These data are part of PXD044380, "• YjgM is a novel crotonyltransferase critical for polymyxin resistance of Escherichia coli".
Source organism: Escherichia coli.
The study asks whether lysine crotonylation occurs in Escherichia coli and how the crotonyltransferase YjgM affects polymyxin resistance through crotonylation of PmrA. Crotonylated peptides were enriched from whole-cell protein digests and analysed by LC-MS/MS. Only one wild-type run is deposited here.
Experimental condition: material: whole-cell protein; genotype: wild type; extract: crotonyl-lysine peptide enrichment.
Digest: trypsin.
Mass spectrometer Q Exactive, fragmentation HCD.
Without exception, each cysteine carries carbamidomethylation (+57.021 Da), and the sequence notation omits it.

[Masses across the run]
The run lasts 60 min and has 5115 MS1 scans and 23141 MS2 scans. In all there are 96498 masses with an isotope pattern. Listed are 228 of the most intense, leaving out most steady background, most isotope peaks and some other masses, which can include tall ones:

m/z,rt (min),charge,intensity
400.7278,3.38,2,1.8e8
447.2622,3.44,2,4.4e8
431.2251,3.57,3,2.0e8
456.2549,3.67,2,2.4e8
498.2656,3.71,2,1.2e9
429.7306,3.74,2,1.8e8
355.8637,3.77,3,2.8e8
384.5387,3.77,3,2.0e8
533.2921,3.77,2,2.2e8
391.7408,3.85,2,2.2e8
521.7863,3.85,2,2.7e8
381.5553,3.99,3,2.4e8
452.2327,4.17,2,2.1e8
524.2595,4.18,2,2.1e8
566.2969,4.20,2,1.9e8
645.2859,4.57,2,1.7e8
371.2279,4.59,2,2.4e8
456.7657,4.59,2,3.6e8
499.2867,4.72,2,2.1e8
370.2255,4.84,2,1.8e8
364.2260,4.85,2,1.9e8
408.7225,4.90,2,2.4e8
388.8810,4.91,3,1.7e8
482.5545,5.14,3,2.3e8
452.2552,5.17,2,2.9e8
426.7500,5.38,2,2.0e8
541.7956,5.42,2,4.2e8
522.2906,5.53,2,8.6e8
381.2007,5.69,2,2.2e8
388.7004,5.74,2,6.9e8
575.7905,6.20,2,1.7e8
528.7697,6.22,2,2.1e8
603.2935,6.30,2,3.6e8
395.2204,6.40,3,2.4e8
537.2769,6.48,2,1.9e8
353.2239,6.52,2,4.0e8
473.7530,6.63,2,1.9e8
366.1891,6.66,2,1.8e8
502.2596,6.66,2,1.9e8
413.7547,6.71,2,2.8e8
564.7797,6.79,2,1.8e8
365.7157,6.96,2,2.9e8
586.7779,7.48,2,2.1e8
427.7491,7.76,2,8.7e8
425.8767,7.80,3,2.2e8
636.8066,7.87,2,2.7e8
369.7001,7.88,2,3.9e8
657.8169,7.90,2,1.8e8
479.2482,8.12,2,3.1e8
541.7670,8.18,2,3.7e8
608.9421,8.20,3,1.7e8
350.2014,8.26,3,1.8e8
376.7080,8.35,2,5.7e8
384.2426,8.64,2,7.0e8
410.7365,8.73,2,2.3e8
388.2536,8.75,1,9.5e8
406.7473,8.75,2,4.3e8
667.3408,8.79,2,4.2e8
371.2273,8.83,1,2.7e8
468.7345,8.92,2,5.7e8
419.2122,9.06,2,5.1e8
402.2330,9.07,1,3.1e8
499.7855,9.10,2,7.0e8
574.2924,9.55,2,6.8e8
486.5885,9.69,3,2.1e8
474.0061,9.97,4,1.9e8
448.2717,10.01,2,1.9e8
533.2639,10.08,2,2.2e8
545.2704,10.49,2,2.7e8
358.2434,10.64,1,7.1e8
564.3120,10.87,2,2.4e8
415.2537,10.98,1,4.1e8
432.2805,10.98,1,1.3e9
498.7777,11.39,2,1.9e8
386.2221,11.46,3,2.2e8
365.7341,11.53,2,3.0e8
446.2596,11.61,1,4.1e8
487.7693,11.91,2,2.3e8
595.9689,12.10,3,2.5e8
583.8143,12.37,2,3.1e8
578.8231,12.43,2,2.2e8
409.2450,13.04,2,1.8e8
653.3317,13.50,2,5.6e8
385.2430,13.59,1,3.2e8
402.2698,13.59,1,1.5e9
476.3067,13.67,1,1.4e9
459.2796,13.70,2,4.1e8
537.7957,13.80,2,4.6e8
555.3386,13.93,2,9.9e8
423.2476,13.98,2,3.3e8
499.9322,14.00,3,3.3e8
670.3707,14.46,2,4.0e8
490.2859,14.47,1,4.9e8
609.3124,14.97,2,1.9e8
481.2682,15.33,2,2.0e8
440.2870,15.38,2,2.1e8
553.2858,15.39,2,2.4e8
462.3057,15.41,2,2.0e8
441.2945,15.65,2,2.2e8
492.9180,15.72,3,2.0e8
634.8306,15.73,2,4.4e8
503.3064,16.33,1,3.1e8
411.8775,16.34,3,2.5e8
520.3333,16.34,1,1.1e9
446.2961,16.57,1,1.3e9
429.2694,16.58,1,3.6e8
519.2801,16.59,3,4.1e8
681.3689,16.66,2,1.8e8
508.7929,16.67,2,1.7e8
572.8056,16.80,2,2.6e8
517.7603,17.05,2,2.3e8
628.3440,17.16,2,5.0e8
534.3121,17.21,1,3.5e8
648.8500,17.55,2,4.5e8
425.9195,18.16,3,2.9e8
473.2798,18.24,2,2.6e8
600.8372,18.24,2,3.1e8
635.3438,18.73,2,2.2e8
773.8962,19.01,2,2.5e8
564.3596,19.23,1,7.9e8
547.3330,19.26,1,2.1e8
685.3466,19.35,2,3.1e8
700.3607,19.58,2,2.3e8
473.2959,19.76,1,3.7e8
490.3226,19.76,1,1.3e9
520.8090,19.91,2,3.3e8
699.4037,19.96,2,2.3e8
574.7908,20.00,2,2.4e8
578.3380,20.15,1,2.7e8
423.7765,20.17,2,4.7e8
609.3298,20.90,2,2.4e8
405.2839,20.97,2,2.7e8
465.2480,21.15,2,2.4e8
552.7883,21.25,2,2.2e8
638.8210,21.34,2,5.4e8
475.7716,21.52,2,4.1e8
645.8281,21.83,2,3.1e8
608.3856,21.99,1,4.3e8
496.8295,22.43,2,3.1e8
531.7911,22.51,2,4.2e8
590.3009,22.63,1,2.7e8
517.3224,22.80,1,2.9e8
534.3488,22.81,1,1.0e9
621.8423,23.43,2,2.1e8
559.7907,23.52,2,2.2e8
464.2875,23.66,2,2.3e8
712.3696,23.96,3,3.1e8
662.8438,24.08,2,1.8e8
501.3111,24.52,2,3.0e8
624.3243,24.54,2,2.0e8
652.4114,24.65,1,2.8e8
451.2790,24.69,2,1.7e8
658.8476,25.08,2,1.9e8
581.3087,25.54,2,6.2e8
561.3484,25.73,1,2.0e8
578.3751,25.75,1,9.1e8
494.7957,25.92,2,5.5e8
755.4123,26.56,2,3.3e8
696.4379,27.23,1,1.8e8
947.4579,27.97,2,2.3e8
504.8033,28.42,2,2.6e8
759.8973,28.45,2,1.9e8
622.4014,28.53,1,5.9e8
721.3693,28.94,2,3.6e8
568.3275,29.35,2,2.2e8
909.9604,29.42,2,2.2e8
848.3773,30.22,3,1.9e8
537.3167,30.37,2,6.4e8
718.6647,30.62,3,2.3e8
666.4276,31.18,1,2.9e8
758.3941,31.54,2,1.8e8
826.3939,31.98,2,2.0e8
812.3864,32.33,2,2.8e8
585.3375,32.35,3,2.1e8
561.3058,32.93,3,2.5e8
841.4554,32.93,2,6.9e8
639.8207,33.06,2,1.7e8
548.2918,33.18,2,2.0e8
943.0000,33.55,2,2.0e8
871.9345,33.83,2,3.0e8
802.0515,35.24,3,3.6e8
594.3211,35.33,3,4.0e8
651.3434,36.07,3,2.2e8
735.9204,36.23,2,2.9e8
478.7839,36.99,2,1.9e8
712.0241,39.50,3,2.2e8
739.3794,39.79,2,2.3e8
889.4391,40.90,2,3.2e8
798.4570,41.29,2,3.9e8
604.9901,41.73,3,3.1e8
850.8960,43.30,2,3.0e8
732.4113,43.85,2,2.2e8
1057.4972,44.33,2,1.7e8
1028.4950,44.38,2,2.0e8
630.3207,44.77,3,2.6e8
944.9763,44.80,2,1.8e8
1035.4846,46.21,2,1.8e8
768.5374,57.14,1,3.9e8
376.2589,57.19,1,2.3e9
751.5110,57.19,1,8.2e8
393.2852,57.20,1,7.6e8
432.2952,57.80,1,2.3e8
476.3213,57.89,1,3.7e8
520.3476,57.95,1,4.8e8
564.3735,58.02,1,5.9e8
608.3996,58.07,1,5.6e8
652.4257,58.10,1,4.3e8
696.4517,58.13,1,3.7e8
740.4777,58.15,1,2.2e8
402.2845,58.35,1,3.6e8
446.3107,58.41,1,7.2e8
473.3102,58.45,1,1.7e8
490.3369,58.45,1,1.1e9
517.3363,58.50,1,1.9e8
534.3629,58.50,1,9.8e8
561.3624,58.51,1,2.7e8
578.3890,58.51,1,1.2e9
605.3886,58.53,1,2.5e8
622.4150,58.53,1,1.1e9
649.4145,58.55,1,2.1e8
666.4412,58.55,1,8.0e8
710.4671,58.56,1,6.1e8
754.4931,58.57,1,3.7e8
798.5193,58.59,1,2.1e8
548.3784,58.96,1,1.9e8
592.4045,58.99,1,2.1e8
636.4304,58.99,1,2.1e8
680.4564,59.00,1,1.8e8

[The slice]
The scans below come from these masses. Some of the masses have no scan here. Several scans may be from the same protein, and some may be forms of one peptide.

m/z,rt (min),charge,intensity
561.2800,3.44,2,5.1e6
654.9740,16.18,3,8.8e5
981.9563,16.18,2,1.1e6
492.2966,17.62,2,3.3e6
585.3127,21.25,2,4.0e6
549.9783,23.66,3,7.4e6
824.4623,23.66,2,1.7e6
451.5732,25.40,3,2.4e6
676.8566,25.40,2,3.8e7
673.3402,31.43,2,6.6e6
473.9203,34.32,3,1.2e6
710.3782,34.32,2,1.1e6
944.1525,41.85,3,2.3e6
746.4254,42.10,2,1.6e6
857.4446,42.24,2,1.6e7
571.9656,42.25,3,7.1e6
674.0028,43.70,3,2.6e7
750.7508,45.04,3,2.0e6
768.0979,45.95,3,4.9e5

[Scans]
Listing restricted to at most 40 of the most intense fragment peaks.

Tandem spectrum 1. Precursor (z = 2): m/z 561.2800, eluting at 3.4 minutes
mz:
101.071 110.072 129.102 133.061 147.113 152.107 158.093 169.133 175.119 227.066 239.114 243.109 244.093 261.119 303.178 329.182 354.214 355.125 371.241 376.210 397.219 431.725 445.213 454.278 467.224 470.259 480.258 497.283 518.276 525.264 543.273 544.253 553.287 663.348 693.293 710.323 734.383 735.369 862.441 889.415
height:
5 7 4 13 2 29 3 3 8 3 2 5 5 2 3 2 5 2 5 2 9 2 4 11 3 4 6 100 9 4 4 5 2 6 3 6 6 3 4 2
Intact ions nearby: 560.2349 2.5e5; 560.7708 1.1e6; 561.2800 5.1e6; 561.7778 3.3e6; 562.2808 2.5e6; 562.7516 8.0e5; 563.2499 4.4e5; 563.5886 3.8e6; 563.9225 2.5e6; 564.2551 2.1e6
Sequence: no confident match

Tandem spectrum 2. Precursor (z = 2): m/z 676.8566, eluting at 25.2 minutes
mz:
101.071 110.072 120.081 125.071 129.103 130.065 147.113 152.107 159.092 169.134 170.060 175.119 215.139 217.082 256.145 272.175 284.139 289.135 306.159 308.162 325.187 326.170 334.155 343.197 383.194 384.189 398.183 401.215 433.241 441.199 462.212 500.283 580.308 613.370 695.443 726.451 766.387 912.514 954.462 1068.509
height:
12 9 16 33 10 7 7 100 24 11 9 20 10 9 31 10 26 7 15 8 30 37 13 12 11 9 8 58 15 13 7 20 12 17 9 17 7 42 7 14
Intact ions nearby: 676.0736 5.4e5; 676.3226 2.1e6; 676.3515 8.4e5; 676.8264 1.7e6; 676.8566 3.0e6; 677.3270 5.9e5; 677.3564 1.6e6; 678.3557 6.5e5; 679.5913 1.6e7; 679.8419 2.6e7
Sequence: DEK[Crotonyl]GELLVPER, 0.99
Protein: Type II NADH:quinone oxidoreductase (ndh, P00393)
Ion assignments: 401.215 y3, 912.514 y8, 326.170 internal VPE, 500.283 y4, 175.119 y1, 726.451 y6, 613.370 y5, 441.199 b3, 383.194 internal EK[Crotonyl]G, 217.082 a2, 384.189 y3-NH3, 308.162 internal VPE-H2O

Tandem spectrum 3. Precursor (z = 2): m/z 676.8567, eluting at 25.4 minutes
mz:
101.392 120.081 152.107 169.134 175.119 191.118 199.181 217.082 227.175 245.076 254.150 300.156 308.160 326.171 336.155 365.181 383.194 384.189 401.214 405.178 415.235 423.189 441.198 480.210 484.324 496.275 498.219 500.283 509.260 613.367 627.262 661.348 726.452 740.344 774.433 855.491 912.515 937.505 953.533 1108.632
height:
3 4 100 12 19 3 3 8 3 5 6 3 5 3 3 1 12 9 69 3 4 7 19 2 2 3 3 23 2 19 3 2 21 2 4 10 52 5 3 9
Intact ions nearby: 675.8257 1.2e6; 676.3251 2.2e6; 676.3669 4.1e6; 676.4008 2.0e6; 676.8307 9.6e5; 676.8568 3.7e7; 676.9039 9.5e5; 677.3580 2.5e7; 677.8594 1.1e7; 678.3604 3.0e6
Same precursor as scan 2 and at about the same time. Shared peaks include scan 2's b3, y1, y3, y4, y5, y6 and y8.
Sequence: DEK[Crotonyl]GELLVPER, 0.99
Protein: Type II NADH:quinone oxidoreductase (ndh, P00393)
Ion assignments: 401.214 y3, 912.515 y8, 500.283 y4, 726.452 y6, 441.198 b3, 613.367 y5, 175.119 y1, 383.194 internal EK[Crotonyl]G, 855.491 y7, 384.189 y3-NH3, 1108.632 y9, 217.082 a2, 423.189 b3-H2O, 254.150 internal K[Crotonyl]G, 308.160 internal EK[Crotonyl]-H2O, 245.076 b2, 496.275 internal K[Crotonyl]GEL, 326.171 internal EK[Crotonyl], 300.156 internal GEL, 227.175 internal LL, 498.219 b4, 627.262 b5, 199.181 internal LL-CO, 740.344 b6, 480.210 b4-H2O, 365.181 internal EK[Crotonyl]G-H2O

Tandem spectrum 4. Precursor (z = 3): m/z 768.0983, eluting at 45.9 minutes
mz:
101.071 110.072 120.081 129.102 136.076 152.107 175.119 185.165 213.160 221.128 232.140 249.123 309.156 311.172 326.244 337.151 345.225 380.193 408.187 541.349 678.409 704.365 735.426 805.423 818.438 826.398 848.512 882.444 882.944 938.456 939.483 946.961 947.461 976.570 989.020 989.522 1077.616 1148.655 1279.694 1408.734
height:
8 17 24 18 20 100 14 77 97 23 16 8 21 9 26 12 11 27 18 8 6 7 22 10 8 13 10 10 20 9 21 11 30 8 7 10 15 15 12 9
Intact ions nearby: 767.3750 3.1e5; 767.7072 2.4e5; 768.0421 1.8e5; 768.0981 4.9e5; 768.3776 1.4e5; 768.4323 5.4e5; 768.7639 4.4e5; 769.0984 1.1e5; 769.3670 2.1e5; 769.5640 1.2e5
Sequence: IVIVGGGAGGLEMATQLGHK[Crotonyl]LGR, 0.99
Protein: Type II NADH:quinone oxidoreductase (ndh, P00393)
Ion assignments: 213.160 b2, 185.165 a2, 326.244 b3, 735.426 y6, 939.483 y19^2+, 110.072 imm H, 232.140 y2, 1077.616 y9, 1148.655 y10, 175.119 y1, 1279.694 y11, 345.225 y3, 848.512 y7, 989.522 y20^2+ iso1, 1408.734 y12, 541.349 y4, 976.570 y8, 101.071 imm Q, 818.438 y15^2+, 989.020 y20^2+, 678.409 y5

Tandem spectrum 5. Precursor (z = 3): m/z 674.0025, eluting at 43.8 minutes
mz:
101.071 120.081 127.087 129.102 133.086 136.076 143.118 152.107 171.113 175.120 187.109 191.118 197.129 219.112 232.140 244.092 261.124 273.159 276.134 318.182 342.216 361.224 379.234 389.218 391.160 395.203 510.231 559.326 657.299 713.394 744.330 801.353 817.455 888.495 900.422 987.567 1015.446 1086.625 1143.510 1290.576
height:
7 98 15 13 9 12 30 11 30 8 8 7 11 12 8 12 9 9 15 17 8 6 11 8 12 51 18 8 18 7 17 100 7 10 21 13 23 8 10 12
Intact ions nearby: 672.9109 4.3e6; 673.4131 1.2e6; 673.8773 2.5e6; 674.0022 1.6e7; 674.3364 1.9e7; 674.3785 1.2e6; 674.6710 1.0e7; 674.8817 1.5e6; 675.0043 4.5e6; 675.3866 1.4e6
Sequence: none found

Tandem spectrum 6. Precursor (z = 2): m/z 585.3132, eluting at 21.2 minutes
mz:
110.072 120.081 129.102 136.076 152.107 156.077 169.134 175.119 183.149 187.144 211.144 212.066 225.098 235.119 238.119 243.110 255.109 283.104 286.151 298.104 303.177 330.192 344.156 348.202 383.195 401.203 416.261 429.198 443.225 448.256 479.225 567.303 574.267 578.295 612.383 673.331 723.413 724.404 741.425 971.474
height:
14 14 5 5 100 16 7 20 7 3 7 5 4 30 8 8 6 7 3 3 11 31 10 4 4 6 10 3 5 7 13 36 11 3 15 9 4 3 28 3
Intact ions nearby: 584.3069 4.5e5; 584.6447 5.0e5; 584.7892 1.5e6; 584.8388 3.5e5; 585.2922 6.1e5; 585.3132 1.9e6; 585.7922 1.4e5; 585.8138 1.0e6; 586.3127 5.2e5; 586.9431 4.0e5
Sequence: none found

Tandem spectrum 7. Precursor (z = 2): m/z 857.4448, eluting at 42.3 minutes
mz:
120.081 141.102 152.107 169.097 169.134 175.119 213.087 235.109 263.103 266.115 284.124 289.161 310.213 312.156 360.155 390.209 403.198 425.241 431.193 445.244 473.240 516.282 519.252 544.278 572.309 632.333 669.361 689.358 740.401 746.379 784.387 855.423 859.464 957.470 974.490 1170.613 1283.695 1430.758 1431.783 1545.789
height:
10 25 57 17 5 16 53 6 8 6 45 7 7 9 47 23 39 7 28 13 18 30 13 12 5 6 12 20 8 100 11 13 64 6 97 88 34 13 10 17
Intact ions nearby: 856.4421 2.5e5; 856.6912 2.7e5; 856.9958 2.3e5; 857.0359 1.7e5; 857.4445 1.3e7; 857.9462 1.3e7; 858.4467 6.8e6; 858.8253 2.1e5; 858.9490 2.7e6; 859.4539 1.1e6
Sequence: APDFLK[Crotonyl]DIGGLETNR, 0.99
Protein: Type II NADH:quinone oxidoreductase (ndh, P00393)
Ion assignments: 746.379 y7, 974.490 y9, 1170.613 y10, 859.464 y8, 213.087 internal PD, 360.155 internal PDF, 284.124 b3, 403.198 a4, 1283.695 y11, 516.282 a5, 431.193 b4, 141.102 a2, 390.209 y3, 689.358 y6, 473.240 internal PDFL, 169.097 b2, 1545.789 y13, 175.119 y1, 855.423 b7, 1430.758 y12, 519.252 y4, 544.278 b5, 669.361 internal PDFLK[Crotonyl], 784.387 internal PDFLK[Crotonyl]D, 120.081 imm F, 312.156 internal K[Crotonyl]D, 740.401 b6, 263.103 internal DF, 425.241 internal LK[Crotonyl]D, 310.213 internal LK[Crotonyl], 289.161 y2, 957.470 y9-NH3, 235.109 internal DF-CO, 266.115 b3-H2O, 632.333 y5, 572.309 internal DFLK[Crotonyl]

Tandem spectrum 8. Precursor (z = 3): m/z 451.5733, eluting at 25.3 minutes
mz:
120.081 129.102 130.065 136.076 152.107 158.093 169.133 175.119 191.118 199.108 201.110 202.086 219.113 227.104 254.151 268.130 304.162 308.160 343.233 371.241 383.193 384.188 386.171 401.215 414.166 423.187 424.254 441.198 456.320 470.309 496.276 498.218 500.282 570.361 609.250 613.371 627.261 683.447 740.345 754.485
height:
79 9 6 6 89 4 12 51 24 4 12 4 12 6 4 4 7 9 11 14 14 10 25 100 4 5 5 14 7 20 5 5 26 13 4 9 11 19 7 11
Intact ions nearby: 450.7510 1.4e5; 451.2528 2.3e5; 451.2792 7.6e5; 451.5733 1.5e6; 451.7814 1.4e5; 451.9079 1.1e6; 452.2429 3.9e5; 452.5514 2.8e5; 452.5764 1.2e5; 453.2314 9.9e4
Same neutral mass as scan 2, at another charge and at about the same time. The peaks in common include scan 2's b3, y1, y3, y4 and y5.
Sequence: DEK[Crotonyl]GELLVPER, 0.99
Protein: Type II NADH:quinone oxidoreductase (ndh, P00393)
Ion assignments: 401.215 y3, 175.119 y1, 500.282 y4, 383.193 internal EK[Crotonyl]G, 441.198 b3, 201.110 y3^2+, 627.261 b5, 384.188 y3-NH3, 613.371 y5, 740.345 b6, 304.162 y2, 498.218 b4, 423.187 b3-H2O, 496.276 internal K[Crotonyl]GEL, 609.250 b5-H2O, 158.093 y1-NH3

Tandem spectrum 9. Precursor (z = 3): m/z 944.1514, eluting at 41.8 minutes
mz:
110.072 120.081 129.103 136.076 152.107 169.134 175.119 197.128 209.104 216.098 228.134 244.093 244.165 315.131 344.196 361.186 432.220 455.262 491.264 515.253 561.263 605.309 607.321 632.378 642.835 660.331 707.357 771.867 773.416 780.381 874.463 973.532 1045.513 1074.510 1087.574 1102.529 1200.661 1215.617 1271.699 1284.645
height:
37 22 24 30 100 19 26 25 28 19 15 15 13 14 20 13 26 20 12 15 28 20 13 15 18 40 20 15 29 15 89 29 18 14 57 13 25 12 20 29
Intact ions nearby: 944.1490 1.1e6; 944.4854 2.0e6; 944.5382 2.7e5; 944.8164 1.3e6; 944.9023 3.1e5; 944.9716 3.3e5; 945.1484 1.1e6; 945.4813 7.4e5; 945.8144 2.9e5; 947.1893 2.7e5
Sequence: QLHSYGYK[Crotonyl]GLTNEALNVTLVEAGER, 0.99
Protein: Type II NADH:quinone oxidoreductase (ndh, P00393)
Ion assignments: 874.463 y8, 1087.574 y10, 660.331 y6, 110.072 imm H, 136.076 imm Y, 773.416 y7, 973.532 y9, 561.263 y5, 432.220 y4, 175.119 y1, 1200.661 y11, 1271.699 y12, 216.098 internal TN, 1045.513 b8, 244.093 internal NE, 771.867 b13-NH3^2+, 780.381 b13^2+, 228.134 internal LN, 315.131 internal NEA, 361.186 y3, 1102.529 b9, 1215.617 b10

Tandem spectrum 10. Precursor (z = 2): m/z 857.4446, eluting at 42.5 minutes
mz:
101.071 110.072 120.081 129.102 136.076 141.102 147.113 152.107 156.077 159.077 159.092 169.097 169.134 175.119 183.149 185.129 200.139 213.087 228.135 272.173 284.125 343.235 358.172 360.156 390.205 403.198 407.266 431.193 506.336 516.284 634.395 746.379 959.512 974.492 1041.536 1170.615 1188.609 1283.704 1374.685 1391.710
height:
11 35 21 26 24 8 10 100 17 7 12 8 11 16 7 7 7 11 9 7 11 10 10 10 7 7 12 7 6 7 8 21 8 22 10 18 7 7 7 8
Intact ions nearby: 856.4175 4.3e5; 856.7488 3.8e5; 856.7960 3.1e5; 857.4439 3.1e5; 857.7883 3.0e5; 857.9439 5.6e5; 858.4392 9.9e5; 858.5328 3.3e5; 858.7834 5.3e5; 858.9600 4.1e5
Same precursor as scan 7 and at about the same time. Shared peaks include scan 7's b2, b3, b4, y1, y7, y9, y10 and y11.
Sequence: APDFLK[Crotonyl]DIGGLETNR, 0.99
Protein: Type II NADH:quinone oxidoreductase (ndh, P00393)
Ion assignments: 974.492 y9, 746.379 y7, 120.081 imm F, 1170.615 y10, 175.119 y1, 284.125 b3, 360.156 internal PDF, 228.135 internal IGG, 169.097 b2, 141.102 a2, 431.193 b4, 403.198 a4, 1283.704 y11

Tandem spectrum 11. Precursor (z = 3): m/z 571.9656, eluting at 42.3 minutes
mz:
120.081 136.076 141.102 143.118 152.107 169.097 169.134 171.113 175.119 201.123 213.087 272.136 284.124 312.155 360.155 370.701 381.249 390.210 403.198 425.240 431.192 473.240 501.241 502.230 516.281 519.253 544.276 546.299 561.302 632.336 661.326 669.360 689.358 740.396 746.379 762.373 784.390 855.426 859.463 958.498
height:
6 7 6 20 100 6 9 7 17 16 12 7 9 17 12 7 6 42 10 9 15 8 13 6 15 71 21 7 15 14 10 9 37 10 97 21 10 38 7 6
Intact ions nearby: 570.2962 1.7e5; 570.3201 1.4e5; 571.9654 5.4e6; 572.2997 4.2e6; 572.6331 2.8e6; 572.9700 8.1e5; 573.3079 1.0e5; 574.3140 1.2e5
The same neutral mass as scan 7, at another charge and at about the same time. The peaks in common include that scan's b7, y1, y3, y4, y5, y6, y7 and y8.
Sequence: APDFLK[Crotonyl]DIGGLETNR, 0.99
Protein: Type II NADH:quinone oxidoreductase (ndh, P00393)
Ion assignments: 746.379 y7, 519.253 y4, 390.210 y3, 855.426 b7, 689.358 y6, 544.276 b5, 143.118 internal IG-CO, 312.155 internal K[Crotonyl]D, 175.119 y1, 516.281 a5, 431.192 b4, 632.336 y5, 501.241 y4-H2O, 360.155 internal PDF, 213.087 internal PD, 740.396 b6, 784.390 internal PDFLK[Crotonyl]D, 403.198 a4, 284.124 b3, 425.240 internal LK[Crotonyl]D, 669.360 internal PDFLK[Crotonyl], 473.240 internal PDFL, 171.113 internal IG, 859.463 y8, 370.701 b6^2+, 272.136 y2-NH3, 120.081 imm F, 141.102 a2, 169.097 b2, 502.230 y4-NH3

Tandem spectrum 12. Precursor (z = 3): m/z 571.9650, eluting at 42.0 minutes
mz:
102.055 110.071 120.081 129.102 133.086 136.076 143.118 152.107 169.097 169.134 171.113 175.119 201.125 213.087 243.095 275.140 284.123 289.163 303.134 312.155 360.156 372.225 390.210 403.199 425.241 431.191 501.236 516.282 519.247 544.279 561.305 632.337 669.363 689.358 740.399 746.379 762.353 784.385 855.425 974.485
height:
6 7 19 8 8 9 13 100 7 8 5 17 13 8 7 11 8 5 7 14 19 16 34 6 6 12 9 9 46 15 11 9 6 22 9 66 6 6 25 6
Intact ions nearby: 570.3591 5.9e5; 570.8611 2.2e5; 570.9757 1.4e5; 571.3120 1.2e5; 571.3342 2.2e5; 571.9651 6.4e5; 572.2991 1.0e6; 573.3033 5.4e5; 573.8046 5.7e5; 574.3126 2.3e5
Same neutral mass as scan 10, at another charge and at about the same time. Recurring here: that scan's b2, b3, b4, y1, y7 and y9.
Sequence: APDFLK[Crotonyl]DIGGLETNR, 0.99
Protein: Type II NADH:quinone oxidoreductase (ndh, P00393)
Ion assignments: 746.379 y7, 519.247 y4, 390.210 y3, 855.425 b7, 689.358 y6, 120.081 imm F, 360.156 internal PDF, 175.119 y1, 544.279 b5, 312.155 internal K[Crotonyl]D, 143.118 internal IG-CO, 431.191 b4, 516.282 a5, 632.337 y5, 501.236 y4-H2O, 740.399 b6, 213.087 internal PD, 284.123 b3, 169.097 b2, 669.363 internal PDFLK[Crotonyl], 425.241 internal LK[Crotonyl]D, 784.385 internal PDFLK[Crotonyl]D, 102.055 imm E, 403.199 a4, 974.485 y9, 289.163 y2, 171.113 internal IG

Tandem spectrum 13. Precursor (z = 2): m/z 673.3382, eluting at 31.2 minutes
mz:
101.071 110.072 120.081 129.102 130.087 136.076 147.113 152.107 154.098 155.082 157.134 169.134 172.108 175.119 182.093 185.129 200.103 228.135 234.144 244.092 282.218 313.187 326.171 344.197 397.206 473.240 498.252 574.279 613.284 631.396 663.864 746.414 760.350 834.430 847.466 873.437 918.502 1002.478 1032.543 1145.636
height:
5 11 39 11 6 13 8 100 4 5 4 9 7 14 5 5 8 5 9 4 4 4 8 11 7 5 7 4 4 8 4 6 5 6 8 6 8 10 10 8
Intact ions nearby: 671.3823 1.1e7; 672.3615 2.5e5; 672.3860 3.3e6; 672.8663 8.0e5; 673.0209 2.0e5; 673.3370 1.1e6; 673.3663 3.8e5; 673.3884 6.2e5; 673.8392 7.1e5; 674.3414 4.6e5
Sequence: FK[Crotonyl]ELFDTYSK, 0.99
Protein: UPF0313 protein YgiQ (ygiQ, Q8XBS7)
Ion assignments: 120.081 imm F, 136.076 imm Y, 344.197 b2, 129.102 y1-H2O, 1002.478 y8, 234.144 y2, 147.113 y1, 397.206 y3, 498.252 y4, 130.087 y1-NH3, 873.437 y7, 473.240 b3, 760.350 y6, 613.284 y5

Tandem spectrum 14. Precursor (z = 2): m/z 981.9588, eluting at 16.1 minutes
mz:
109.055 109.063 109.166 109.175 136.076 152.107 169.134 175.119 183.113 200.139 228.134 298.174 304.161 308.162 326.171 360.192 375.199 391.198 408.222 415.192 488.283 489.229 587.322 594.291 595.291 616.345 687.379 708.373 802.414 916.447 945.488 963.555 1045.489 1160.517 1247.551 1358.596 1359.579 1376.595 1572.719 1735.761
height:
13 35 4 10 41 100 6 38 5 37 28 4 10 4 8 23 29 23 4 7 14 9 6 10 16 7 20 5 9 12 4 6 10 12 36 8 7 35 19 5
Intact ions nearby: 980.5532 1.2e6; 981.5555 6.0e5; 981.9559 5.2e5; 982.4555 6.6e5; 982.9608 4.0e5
Sequence: NLYK[Crotonyl]ESDENDAQIAER, 0.99
Protein: 1-deoxyxylulose-5-phosphate synthase YajO (yajO, P77735)
Ion assignments: 136.076 imm Y, 175.119 y1, 200.139 a2, 1247.551 y11, 1376.595 y12, 375.199 y3, 228.134 b2, 391.198 b3, 360.192 internal YK[Crotonyl], 687.379 y6, 1572.719 y13, 488.283 y4, 916.447 y8, 1160.517 y10, 1045.489 y9, 304.161 y2, 802.414 y7, 326.171 internal K[Crotonyl]E, 1358.596 y12-H2O, 616.345 y5, 1359.579 y12-NH3, 587.322 b4, 298.174 internal K[Crotonyl]E-CO, 308.162 internal K[Crotonyl]E-H2O

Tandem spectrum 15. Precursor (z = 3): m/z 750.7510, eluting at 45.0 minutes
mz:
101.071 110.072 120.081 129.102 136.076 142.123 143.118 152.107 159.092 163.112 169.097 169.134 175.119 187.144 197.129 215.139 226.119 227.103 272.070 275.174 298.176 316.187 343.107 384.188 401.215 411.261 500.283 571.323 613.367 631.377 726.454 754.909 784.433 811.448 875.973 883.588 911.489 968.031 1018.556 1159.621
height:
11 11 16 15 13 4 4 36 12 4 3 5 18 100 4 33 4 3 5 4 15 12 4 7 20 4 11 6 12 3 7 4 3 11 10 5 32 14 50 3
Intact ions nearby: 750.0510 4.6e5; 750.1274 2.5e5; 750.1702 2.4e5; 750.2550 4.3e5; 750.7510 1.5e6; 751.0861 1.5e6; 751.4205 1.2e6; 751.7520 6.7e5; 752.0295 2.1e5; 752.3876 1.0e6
Compared with scan 3, the neutral mass is about 897.53 Da heavier. The peaks in common include that scan's y1, y3, y4, y5 and y6.
Sequence: TITIAELRDEK[Crotonyl]GELLVPER, 0.99
Protein: Type II NADH:quinone oxidoreductase (ndh, P00393)
Ion assignments: 187.144 a2, 1018.556 y17^2+, 215.139 b2, 911.489 y15^2+, 401.215 y3, 175.119 y1, 298.176 b3-H2O, 968.031 y16^2+, 613.367 y5, 316.187 b3, 811.448 y13^2+, 500.283 y4, 384.188 y3-NH3, 726.454 y6, 411.261 b4-H2O, 754.909 y12^2+, 197.129 b2-H2O, 227.103 internal PE

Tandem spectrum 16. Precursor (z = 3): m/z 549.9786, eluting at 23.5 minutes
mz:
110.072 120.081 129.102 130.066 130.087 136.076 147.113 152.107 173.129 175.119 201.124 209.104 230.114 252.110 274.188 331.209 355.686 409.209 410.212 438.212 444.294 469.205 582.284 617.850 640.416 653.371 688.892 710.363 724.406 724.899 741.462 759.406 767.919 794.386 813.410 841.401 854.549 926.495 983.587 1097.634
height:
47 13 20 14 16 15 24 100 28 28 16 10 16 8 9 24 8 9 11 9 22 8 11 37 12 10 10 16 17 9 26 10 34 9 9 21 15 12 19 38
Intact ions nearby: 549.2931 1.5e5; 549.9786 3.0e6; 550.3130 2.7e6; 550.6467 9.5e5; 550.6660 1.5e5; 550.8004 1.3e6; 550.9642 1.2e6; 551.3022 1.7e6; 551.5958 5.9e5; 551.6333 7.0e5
Sequence: ISAAAHNELTK[Crotonyl]LGVR, 0.99
Protein: Type II NADH:quinone oxidoreductase (ndh, P00393)
Ion assignments: 110.072 imm H, 1097.634 y9, 617.850 y10^2+, 767.919 y14^2+, 175.119 y1, 173.129 a2, 741.462 y6, 331.209 y3, 444.294 y4, 983.587 y8, 724.406 y13^2+, 230.114 internal SAA, 201.124 b2, 854.549 y7, 640.416 y5, 688.892 y12^2+, 209.104 internal AH, 759.406 y14-NH3^2+, 653.371 y11^2+, 794.386 b8, 274.188 y2, 252.110 internal HN

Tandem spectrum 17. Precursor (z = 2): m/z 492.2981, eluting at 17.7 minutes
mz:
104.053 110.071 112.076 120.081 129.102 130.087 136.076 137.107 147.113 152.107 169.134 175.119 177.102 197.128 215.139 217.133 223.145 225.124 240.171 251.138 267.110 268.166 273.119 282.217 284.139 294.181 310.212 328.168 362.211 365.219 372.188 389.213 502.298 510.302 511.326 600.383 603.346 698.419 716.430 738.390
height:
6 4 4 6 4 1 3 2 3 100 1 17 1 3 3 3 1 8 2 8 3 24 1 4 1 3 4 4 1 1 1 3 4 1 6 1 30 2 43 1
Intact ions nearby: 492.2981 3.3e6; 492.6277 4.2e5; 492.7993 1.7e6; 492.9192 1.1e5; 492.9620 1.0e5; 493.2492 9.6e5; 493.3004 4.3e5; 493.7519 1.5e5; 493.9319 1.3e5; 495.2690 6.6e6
Sequence: AK[Crotonyl]ITLVDR, 0.99
Protein: Type II NADH:quinone oxidoreductase (ndh, P00393)
Ion assignments: 716.430 y6, 603.346 y5, 268.166 b2, 175.119 y1, 251.138 b2-NH3, 282.217 internal K[Crotonyl]I-CO, 502.298 y4, 310.212 internal K[Crotonyl]I, 389.213 y3, 197.128 internal IT-H2O, 215.139 internal IT, 698.419 y6-H2O, 240.171 a2, 273.119 y2-NH3, 372.188 y3-NH3

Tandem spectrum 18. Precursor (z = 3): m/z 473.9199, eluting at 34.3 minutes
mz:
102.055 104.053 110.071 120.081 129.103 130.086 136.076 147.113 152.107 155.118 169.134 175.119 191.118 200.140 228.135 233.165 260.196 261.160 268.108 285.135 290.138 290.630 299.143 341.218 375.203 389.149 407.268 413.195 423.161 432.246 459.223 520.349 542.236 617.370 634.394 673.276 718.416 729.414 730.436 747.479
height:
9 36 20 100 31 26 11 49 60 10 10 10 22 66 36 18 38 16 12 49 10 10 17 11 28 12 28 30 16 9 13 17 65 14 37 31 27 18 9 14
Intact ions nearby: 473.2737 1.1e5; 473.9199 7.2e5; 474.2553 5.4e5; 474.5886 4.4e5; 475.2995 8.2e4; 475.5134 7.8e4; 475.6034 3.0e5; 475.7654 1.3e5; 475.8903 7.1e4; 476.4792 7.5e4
Sequence: FHQEMLNLFLK, 0.99
Protein: Type II NADH:quinone oxidoreductase (ndh, P00393)
Ion assignments: 120.081 imm F, 200.140 internal LN-CO, 542.236 b4, 147.113 y1, 285.135 b2, 260.196 y2, 634.394 y5, 104.053 imm M, 228.135 internal LN, 129.103 y1-H2O, 673.276 b5, 413.195 b3, 375.203 internal NLF, 407.268 y3, 130.086 y1-NH3, 110.071 imm H, 233.165 internal LF-CO, 520.349 y4, 261.160 internal LF, 617.370 y5-NH3, 747.479 y6, 389.149 internal QEM, 341.218 internal LNL, 102.055 imm E

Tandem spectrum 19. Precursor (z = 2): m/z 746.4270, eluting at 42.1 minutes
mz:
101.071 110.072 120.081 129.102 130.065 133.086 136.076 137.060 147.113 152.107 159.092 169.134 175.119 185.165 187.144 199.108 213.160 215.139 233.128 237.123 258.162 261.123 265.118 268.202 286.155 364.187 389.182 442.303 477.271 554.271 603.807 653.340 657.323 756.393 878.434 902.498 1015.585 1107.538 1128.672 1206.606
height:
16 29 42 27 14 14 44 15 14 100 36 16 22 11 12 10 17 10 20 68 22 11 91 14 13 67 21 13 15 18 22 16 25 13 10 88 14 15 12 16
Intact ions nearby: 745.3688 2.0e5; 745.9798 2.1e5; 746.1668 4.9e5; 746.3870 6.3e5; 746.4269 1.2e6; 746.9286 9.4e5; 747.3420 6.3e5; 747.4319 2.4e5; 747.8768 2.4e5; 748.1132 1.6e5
Sequence: TYVLLPSFEK[Crotonyl]VK, 0.95
Protein: UPF0313 protein YgiQ (ygiQ, Q8XBS7)
Ion assignments: 265.118 b2, 902.498 y7, 237.123 a2, 364.187 b3, 136.076 imm Y, 120.081 imm F, 129.102 y1-H2O, 657.323 internal PSFEK[Crotonyl], 213.160 internal VL, 477.271 b4, 1015.585 y8, 147.113 y1, 756.393 internal PSFEK[Crotonyl]V, 442.303 y3, 1128.672 y9, 185.165 internal VL-CO

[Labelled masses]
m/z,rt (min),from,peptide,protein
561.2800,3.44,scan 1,unlabelled,-
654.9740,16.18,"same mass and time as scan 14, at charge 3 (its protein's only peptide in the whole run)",NLYK[Crotonyl]ESDENDAQIAER,yajO (rests on one peptide)
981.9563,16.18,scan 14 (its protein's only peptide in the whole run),NLYK[Crotonyl]ESDENDAQIAER,yajO (rests on one peptide)
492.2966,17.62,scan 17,AK[Crotonyl]ITLVDR,ndh
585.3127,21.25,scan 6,unlabelled,-
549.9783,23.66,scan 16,ISAAAHNELTK[Crotonyl]LGVR,ndh
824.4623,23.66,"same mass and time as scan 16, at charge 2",ISAAAHNELTK[Crotonyl]LGVR,ndh
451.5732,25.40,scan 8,DEK[Crotonyl]GELLVPER,ndh
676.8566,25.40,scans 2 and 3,DEK[Crotonyl]GELLVPER,ndh
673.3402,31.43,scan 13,FK[Crotonyl]ELFDTYSK,ygiQ
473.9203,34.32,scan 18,FHQEMLNLFLK,ndh
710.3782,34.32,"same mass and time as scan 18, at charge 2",FHQEMLNLFLK,ndh
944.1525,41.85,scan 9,QLHSYGYK[Crotonyl]GLTNEALNVTLVEAGER,ndh
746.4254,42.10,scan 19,TYVLLPSFEK[Crotonyl]VK,ygiQ
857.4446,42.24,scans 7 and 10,APDFLK[Crotonyl]DIGGLETNR,ndh
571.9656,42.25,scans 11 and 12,APDFLK[Crotonyl]DIGGLETNR,ndh
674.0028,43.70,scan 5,unlabelled,-
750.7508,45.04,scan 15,TITIAELRDEK[Crotonyl]GELLVPER,ndh
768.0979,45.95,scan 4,IVIVGGGAGGLEMATQLGHK[Crotonyl]LGR,ndh

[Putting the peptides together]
- Scans 2, 3, 4, 7, 8, 9, 10, 11, 12, 15, 16, 17 and 18: 8 peptides of Type II NADH:quinone oxidoreductase (ndh, P00393). These scans cover residues 8-30, 34-41, 93-111, 150-160, 195-219, 228-242 and 278-292 of its 434 residues.
- Scans 13 and 19: 2 peptides of UPF0313 protein YgiQ (ygiQ, Q8XBS7). These scans cover residues 290-301 and 546-555 of its 739 residues.